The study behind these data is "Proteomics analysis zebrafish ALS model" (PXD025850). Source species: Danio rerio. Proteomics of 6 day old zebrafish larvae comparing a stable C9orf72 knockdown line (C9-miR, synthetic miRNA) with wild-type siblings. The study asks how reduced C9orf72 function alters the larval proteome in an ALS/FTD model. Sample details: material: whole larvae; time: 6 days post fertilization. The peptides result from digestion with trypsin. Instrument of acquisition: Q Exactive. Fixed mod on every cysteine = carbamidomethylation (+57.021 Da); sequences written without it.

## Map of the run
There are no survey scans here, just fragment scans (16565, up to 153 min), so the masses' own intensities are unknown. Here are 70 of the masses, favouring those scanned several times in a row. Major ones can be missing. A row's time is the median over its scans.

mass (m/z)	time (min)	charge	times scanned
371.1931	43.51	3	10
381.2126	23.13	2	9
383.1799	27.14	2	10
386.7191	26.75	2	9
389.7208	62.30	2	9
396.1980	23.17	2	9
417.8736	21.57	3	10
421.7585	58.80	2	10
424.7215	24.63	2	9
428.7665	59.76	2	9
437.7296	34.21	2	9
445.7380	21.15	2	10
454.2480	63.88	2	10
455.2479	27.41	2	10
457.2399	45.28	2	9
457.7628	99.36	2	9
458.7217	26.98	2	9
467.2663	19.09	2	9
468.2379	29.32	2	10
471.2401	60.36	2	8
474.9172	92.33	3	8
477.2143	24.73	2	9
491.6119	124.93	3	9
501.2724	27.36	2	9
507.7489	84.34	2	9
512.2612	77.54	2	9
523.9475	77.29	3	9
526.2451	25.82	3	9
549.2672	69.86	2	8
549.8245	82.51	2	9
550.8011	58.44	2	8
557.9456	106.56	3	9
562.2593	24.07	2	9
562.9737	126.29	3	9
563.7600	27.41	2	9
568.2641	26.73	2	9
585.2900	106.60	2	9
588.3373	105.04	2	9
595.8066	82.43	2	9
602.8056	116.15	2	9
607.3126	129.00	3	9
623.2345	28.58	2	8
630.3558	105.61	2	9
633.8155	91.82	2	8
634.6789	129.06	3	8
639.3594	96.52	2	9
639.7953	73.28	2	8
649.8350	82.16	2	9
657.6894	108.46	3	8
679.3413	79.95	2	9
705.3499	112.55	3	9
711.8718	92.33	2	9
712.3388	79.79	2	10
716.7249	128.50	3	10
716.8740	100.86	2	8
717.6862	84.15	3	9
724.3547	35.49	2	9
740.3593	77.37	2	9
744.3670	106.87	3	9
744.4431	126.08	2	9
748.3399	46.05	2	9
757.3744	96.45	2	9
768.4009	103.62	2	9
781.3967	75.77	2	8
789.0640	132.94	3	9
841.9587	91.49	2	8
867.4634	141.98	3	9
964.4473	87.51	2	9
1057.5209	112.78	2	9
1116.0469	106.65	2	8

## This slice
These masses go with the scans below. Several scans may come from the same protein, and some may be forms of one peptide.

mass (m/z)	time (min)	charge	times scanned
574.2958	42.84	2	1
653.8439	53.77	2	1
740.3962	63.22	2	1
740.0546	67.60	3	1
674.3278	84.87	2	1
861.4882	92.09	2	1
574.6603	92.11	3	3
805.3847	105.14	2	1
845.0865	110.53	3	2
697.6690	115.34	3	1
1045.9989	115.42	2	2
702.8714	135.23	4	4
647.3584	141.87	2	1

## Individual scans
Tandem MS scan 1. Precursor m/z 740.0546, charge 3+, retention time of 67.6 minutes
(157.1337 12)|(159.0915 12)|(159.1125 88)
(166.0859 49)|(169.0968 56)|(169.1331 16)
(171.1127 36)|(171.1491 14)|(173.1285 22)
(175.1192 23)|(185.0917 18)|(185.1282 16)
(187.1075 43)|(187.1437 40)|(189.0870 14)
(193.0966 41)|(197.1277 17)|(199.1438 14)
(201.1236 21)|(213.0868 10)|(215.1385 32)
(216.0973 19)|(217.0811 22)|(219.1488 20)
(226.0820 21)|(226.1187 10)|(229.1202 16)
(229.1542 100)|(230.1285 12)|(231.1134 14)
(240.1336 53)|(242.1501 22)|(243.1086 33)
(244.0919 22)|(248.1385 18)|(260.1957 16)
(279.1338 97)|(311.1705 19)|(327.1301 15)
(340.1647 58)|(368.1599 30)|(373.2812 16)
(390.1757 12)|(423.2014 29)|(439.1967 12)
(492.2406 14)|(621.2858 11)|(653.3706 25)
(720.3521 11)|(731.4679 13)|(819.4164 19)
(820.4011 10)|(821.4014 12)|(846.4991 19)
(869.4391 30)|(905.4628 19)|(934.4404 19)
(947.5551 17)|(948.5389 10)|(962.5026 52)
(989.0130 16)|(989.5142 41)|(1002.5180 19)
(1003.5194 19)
Top candidate: AVAPAAPPDRPADAVVVEETSR (0.90)
Protein: Peroxisomal multifunctional enzyme type 2 (hsd17b4, Q8AYH1)
Interpreted peaks: b2 171.1127, y1 175.1192, b3 242.1501, y4 492.2406, y5 621.2858, y6 720.3521, y7 819.4164, y16 2+ 869.4391, y19 2+ 989.0130, y9 989.5142

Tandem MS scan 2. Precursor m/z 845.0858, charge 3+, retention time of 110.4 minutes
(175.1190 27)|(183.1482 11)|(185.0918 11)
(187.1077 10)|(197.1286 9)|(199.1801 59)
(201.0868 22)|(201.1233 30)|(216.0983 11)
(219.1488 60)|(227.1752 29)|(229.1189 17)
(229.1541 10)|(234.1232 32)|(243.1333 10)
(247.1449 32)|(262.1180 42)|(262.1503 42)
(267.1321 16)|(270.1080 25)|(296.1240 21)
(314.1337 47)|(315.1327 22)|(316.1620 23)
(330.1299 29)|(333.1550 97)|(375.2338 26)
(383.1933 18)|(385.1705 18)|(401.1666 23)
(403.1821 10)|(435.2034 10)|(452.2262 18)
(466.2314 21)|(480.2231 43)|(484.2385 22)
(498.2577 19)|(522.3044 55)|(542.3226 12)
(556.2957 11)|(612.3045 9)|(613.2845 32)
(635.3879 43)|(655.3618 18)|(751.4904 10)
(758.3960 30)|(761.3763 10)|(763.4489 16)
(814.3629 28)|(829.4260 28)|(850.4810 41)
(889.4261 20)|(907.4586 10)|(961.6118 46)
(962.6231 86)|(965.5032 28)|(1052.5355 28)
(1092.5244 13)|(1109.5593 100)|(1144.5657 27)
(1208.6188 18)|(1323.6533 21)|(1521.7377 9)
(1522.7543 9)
Top candidate: FVSISDLYSPTDVGSDSQIFISR (0.99)
Protein: Rab GDP dissociation inhibitor (gdi2, Q7ZVL9)
Interpreted peaks: y1 175.1190, a2 219.1488, b2 247.1449, y2 262.1503, PTD-H2O internal 296.1240, PTD internal 314.1337, b3-H2O 316.1620, y3 375.2338, SPTD internal 401.1666, SISD internal 403.1821, y4 522.3044, y5 635.3879, y14 2+ 761.3763, y6 763.4489, y7 850.4810, b8-H2O 907.4586, y8 965.5032, y9 1052.5355, y10-NH3 1092.5244, b10 1109.5593, y11 1208.6188, y12 1323.6533, y14 1521.7377

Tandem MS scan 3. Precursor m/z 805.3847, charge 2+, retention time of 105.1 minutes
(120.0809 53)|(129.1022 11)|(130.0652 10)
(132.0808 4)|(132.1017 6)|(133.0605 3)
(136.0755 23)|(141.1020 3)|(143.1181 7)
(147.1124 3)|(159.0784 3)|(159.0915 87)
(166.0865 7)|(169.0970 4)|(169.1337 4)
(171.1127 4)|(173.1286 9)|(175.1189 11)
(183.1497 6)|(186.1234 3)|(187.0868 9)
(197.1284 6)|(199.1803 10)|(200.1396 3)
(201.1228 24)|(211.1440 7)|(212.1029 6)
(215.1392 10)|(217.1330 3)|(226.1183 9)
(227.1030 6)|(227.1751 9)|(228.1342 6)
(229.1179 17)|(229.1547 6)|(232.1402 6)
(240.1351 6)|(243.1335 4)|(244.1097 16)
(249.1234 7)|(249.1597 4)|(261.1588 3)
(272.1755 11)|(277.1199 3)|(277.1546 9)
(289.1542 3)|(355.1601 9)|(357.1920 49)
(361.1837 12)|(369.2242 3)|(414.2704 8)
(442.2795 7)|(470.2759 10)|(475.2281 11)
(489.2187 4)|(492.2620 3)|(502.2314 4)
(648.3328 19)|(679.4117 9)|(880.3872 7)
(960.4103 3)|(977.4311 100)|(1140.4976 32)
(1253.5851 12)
Top candidate: LGWLYPFEQDEGR (0.99)
Protein: Transmembrane 4 L six family member 18 (tm4sf18, E7FBS4)
Interpreted peaks: Imm-F 120.0809, Imm-Y 136.0755, a2 143.1181, Imm-W 159.0915, b2 171.1127, y1 175.1189, y2 232.1402, GW internal 244.1097, FE-CO internal 249.1234, LY-CO internal 249.1597, FE internal 277.1199, LY internal 277.1546, b3 357.1920, y3 361.1837, a4 442.2795, b4 470.2759, y8 2+ 489.2187, PFEQ internal 502.2314, y7 880.3872, y8-NH3 960.4103, y8 977.4311, y9 1140.4976, y10 1253.5851

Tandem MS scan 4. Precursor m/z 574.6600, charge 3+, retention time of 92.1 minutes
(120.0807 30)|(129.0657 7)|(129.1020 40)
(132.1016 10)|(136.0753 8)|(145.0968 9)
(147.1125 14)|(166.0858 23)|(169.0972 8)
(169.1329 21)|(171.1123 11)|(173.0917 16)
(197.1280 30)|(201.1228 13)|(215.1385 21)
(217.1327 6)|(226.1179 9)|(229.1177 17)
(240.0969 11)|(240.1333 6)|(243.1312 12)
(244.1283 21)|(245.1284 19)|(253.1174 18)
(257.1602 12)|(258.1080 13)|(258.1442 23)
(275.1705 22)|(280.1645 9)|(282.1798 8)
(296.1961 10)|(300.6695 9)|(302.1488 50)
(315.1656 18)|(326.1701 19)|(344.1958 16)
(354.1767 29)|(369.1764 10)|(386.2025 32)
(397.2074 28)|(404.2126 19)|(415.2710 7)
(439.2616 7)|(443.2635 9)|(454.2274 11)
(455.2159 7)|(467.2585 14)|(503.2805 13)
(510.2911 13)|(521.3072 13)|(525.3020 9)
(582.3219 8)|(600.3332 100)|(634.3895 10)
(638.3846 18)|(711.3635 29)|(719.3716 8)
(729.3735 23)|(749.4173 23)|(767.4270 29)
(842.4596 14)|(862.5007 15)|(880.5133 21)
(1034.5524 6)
Top candidate: EIKPALDLLEPVEQK (0.99)
Protein: Rab GDP dissociation inhibitor (gdi2, Q7ZVL9)
Interpreted peaks: y1-H2O 129.1020, y1 147.1125, PA internal 169.0972, PV-CO internal 169.1329, PV internal 197.1280, LD-CO internal 201.1228, a2 215.1385, LD internal 229.1177, EQ-H2O internal 240.0969, b2 243.1312, y2-H2O 257.1602, EQ internal 258.1080, y2-NH3 258.1442, y2 275.1705, PAL internal 282.1798, y5 2+ 300.6695, EPV internal 326.1701, y3-H2O 386.2025, PALD internal 397.2074, y3 404.2126, PVEQ internal 454.2274, y4 503.2805, PALDL internal 510.2911, b5-H2O 521.3072, y5-H2O 582.3219, y5 600.3332, b6-H2O 634.3895, y6-H2O 711.3635, y6 729.3735, b7-H2O 749.4173, b7 767.4270, y7 842.4596, b8-H2O 862.5007, b8 880.5133

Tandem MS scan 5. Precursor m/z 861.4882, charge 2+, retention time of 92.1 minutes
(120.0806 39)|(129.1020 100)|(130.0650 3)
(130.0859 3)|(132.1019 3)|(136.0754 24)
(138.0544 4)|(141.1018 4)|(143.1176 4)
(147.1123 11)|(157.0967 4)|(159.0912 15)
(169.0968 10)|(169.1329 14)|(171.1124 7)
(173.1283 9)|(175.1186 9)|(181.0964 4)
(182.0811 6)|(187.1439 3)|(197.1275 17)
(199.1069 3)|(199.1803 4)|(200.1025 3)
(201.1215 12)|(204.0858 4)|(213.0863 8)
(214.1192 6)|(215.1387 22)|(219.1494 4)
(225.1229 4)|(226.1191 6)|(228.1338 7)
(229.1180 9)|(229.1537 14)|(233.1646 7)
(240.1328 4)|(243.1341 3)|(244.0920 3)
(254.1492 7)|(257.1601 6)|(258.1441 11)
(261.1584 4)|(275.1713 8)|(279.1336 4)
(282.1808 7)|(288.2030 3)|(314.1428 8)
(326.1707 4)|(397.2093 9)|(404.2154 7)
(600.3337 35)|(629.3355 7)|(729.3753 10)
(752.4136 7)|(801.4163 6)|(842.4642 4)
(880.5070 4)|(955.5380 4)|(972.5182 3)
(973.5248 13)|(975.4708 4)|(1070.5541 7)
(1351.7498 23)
Same neutral mass as scan 4, at another charge and at about the same time. Shared peaks include scan 4's b2, b8, y1, y2, y3, y5, y6 and y7.
Top candidate: EIKPALDLLEPVEQK (0.99)
Protein: Rab GDP dissociation inhibitor (gdi2, Q7ZVL9)
Interpreted peaks: y1-H2O 129.1020, y1-NH3 130.0859, y1 147.1123, a2 215.1387, b2-H2O 225.1229, b2 243.1341, y2-H2O 257.1601, y2-NH3 258.1441, y2 275.1713, PAL internal 282.1808, EPV internal 326.1707, PALD internal 397.2093, y3 404.2154, y5 600.3337, y6 729.3753, y7 842.4642, b8 880.5070, y8 955.5380, y9 1070.5541, y12 1351.7498

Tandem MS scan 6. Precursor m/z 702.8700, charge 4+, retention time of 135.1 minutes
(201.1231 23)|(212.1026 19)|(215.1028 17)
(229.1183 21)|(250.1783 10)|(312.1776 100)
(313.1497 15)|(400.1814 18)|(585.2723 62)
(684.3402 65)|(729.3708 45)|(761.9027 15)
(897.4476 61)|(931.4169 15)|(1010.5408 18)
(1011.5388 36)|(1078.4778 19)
Top candidate: LDPNTPDHLIGLLGNDIINVVASDHR (0.90)
Protein: Collapsin response mediator protein 5.2 (dpysl5b, Q52PJ8)
Interpreted peaks: a2 201.1231, PN internal 212.1026, b2 229.1183, y2 312.1776, PNT internal 313.1497, LGND internal 400.1814, y5 585.2723, y6 684.3402, y14 2+ 761.9027, y8 897.4476, y9 1010.5408

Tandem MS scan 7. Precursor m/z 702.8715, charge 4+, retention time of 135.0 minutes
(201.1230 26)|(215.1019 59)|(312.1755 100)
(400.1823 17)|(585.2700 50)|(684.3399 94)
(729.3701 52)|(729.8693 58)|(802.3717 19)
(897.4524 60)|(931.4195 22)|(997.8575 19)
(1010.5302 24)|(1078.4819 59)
Same precursor as scan 6 and at about the same time. Recurring here: scan 6's y2, y5, y6, y8 and y9.
Top candidate: LDPNTPDHLIGLLGNDIINVVASDHR (0.60); another sequence or form (0.40)
Protein: Collapsin response mediator protein 5.2 (dpysl5b, Q52PJ8), if the peptide is right
Interpreted peaks: a2 201.1230, y2 312.1755, LGND internal 400.1823, y5 585.2700, y6 684.3399, y8 897.4524, y9 1010.5302

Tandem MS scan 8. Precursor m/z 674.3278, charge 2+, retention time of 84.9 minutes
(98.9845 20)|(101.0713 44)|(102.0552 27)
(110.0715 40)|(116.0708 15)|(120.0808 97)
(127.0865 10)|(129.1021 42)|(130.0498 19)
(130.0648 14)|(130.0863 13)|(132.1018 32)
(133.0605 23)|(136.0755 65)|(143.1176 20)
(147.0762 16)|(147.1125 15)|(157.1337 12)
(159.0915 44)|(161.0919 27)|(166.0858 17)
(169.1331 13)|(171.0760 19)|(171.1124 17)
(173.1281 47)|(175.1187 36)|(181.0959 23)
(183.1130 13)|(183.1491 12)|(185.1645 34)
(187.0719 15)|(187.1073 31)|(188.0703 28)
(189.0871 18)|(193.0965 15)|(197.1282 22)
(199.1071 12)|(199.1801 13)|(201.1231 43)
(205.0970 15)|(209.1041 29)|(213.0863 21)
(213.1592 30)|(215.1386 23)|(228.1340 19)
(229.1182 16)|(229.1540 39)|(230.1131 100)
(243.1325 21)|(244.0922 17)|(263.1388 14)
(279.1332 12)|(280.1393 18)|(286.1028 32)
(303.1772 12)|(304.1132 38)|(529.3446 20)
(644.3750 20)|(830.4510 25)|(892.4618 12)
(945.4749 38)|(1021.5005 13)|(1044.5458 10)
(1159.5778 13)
Top candidate: TSDVDWDLIQR (0.99)
Protein: Peroxisomal multifunctional enzyme type 2 (hsd17b4, Q8AYH1)
Interpreted peaks: Imm-Q 101.0713, Imm-W 159.0915, a2 161.0919, b2-H2O 171.0760, y1 175.1187, b2 189.0871, b3-H2O 286.1028, y2 303.1772, b3 304.1132, y4 529.3446, y5 644.3750, y6 830.4510, y7 945.4749, y8 1044.5458, y9 1159.5778

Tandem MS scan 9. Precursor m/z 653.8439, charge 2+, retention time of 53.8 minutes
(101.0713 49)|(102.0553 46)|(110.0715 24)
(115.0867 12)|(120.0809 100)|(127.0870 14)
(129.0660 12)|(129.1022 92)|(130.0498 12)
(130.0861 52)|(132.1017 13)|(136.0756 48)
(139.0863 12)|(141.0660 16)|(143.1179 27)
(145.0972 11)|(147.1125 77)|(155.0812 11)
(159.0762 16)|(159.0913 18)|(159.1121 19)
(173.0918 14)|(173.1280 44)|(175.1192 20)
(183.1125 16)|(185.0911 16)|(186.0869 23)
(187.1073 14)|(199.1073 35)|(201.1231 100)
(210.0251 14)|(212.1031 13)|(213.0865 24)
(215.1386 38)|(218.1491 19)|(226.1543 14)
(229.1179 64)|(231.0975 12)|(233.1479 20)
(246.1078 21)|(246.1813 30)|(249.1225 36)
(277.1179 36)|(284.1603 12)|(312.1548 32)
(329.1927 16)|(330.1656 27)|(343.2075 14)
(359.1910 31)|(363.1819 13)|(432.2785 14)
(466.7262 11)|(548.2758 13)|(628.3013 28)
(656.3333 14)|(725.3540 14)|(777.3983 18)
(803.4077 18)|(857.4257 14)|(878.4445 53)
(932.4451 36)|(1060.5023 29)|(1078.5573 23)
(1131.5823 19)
Top candidate: VETVTTEDTLAK (0.90)
Protein: Uncharacterized protein LOC327541 (fi16e01, F1Q9S3)
Interpreted peaks: Imm-E 102.0553, y1-H2O 129.1022, y1-NH3 130.0861, y1 147.1125, a2 201.1231, y2 218.1491, b2 229.1179, b3-H2O 312.1548, b3 330.1656, y4 432.2785, y7 777.3983, y8 878.4445, y10 1078.5573

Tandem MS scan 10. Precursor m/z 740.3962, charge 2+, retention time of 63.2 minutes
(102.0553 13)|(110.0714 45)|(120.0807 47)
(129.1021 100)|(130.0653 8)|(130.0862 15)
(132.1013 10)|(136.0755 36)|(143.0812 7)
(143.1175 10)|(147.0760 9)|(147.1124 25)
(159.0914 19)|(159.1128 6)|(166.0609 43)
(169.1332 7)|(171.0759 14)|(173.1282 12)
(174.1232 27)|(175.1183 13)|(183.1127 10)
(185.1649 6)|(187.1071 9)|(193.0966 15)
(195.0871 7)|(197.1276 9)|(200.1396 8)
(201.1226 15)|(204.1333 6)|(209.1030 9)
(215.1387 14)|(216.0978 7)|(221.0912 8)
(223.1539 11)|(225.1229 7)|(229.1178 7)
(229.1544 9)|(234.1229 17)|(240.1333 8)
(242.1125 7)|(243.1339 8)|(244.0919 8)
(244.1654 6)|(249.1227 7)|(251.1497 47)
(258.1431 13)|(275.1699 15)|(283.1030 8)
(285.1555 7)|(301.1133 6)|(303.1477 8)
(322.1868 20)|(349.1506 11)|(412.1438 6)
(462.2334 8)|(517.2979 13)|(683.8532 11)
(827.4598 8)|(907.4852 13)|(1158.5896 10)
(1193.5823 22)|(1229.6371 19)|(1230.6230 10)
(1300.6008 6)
Top candidate: IHAENGELVLEGAK (0.90)
Protein: Collapsin response mediator protein 5.2 (dpysl5b, Q52PJ8)
Interpreted peaks: Imm-E 102.0553, Imm-H 110.0714, y1-H2O 129.1021, y1-NH3 130.0862, y1 147.1124, y2-H2O 200.1396, y2-NH3 201.1226, a2 223.1539, b2 251.1497, y3-NH3 258.1431, y3 275.1699, ENG-H2O internal 283.1030, ENG internal 301.1133, b3 322.1868, y5 517.2979, y13 2+ 683.8532, y11 1158.5896, y12 1229.6371

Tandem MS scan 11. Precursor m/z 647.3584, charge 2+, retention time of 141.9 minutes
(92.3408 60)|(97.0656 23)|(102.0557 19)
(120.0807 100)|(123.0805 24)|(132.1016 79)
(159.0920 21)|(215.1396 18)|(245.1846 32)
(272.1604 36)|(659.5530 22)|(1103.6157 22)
Top candidate: TGLFPASFVELL (0.90)
Protein: Src substrate protein p85-like isoform X1 (hcls1, A0ACD6B7A6)
Interpreted peaks: Imm-E 102.0557, Imm-F 120.0807, y1 132.1016, y2 245.1846, b3 272.1604

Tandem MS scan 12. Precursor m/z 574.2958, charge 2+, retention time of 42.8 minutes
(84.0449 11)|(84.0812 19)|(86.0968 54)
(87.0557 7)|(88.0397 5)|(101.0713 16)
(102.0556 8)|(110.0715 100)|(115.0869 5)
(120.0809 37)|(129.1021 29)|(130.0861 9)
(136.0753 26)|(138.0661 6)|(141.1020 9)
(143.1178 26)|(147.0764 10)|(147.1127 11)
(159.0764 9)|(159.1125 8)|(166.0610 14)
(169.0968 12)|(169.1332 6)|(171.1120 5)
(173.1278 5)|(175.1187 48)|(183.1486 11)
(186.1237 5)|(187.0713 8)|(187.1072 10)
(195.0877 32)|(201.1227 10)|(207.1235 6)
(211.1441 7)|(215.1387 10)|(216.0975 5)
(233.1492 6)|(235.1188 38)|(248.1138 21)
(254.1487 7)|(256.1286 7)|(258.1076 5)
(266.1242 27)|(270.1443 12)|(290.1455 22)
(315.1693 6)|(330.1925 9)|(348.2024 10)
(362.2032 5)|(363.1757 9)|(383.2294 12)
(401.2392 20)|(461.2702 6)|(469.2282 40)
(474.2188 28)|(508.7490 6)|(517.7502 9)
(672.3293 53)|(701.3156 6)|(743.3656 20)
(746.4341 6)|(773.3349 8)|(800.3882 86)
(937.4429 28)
Top candidate: IPHGAPGVEDR (0.99)
Protein: Collapsin response mediator protein 5.2 (dpysl5b, Q52PJ8)
Interpreted peaks: Imm-E-H2O 84.0449, Imm-L/I 86.0968, Imm-D 88.0397, Imm-E 102.0556, Imm-H 110.0715, AP-CO internal 141.1020, AP internal 169.0968, y1 175.1187, a2 183.1486, HG internal 195.0877, PH-CO internal 207.1235, b2 211.1441, PH internal 235.1188, PGV internal 254.1487, HGA internal 266.1242, y2 290.1455, b3-H2O 330.1925, b3 348.2024, PHGA internal 363.1757, y9 2+ 469.2282, y10-H2O 2+ 508.7490, y10 2+ 517.7502, y6 672.3293, y7 743.3656, y8 800.3882, y9 937.4429

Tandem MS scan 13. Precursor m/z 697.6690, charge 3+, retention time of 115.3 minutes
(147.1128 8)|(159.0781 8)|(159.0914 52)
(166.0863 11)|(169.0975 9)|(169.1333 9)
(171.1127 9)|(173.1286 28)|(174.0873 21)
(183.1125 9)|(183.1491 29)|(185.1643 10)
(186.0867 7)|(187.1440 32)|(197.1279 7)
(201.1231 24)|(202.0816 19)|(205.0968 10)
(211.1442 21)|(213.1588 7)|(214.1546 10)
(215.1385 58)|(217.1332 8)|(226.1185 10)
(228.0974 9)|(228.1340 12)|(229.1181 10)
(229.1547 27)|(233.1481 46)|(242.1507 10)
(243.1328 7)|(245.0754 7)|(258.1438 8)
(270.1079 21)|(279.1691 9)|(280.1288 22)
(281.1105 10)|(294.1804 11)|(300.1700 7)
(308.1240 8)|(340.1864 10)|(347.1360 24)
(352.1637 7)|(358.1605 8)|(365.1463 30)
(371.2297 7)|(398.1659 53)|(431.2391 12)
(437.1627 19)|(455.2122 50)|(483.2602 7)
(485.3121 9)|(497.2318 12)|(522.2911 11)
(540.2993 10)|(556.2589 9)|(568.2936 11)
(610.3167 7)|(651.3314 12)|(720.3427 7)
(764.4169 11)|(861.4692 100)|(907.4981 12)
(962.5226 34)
Top candidate: NSYYGGESASITPLEDLFK (0.99)
Protein: Rab GDP dissociation inhibitor (gdi2, Q7ZVL9)
Interpreted peaks: y1 147.1128, a2 174.0873, b2 202.0816, y2 294.1804, PLE internal 340.1864, b3-H2O 347.1360, LED internal 358.1605, b3 365.1463, y7 2+ 431.2391, PLED internal 455.2122, y4 522.2911, PLEDL internal 568.2936, y5 651.3314, y6 764.4169, y7 861.4692, y8 962.5226

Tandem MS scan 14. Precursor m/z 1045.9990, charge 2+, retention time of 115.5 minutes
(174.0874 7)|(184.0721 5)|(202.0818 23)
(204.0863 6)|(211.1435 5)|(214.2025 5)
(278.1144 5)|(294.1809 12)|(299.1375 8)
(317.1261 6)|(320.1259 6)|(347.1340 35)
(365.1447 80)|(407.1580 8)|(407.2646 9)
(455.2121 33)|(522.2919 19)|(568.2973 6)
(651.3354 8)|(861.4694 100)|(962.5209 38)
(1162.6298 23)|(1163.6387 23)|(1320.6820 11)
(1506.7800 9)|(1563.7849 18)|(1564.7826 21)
Same neutral mass as scan 13, in a different charge state and at about the same time. Shared peaks include that scan's b2, b3, y2, y4, y5, y7 and y8.
Top candidate: NSYYGGESASITPLEDLFK (0.99)
Protein: Rab GDP dissociation inhibitor (gdi2, Q7ZVL9)
Interpreted peaks: a2 174.0874, b2-H2O 184.0721, b2 202.0818, PL internal 211.1435, YGG internal 278.1144, y2 294.1809, b3-H2O 347.1340, b3 365.1447, YGGE internal 407.1580, y3 407.2646, PLED internal 455.2121, y4 522.2919, PLEDL internal 568.2973, y5 651.3354, y7 861.4694, y8 962.5209, y10 1162.6298, y10 iso1 1163.6387, y15 1563.7849, y15 iso1 1564.7826

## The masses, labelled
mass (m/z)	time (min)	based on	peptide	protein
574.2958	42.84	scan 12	IPHGAPGVEDR	dpysl5b
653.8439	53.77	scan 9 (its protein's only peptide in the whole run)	VETVTTEDTLAK	fi16e01 (rests on one peptide)
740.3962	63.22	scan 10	IHAENGELVLEGAK	dpysl5b
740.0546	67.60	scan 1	AVAPAAPPDRPADAVVVEETSR	hsd17b4
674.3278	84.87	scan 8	TSDVDWDLIQR	hsd17b4
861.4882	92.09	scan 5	EIKPALDLLEPVEQK	gdi2
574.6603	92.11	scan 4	EIKPALDLLEPVEQK	gdi2
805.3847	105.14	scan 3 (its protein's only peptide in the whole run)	LGWLYPFEQDEGR	tm4sf18 (rests on one peptide)
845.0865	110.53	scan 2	FVSISDLYSPTDVGSDSQIFISR	gdi2
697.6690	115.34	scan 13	NSYYGGESASITPLEDLFK	gdi2
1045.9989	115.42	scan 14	NSYYGGESASITPLEDLFK	gdi2
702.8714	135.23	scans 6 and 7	LDPNTPDHLIGLLGNDIINVVASDHR	dpysl5b
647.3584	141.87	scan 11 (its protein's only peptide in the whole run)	TGLFPASFVELL	hcls1 (rests on one peptide)

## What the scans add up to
- Scans 1 and 8: 2 peptides of Peroxisomal multifunctional enzyme type 2 (hsd17b4, Q8AYH1). These scans cover residues 111-121 and 471-492 of its 725 residues.
- Scans 2, 4, 5, 13 and 14: 3 peptides of Rab GDP dissociation inhibitor (gdi2, Q7ZVL9). These scans cover residues 36-54 and 365-402 of its 448 residues.
- Scans 6, 10 and 12: 3 peptides of Collapsin response mediator protein 5.2 (dpysl5b, Q52PJ8). These scans cover residues 191-204, 303-328 and 345-355 of its 568 residues. Scan 7 may belong here too.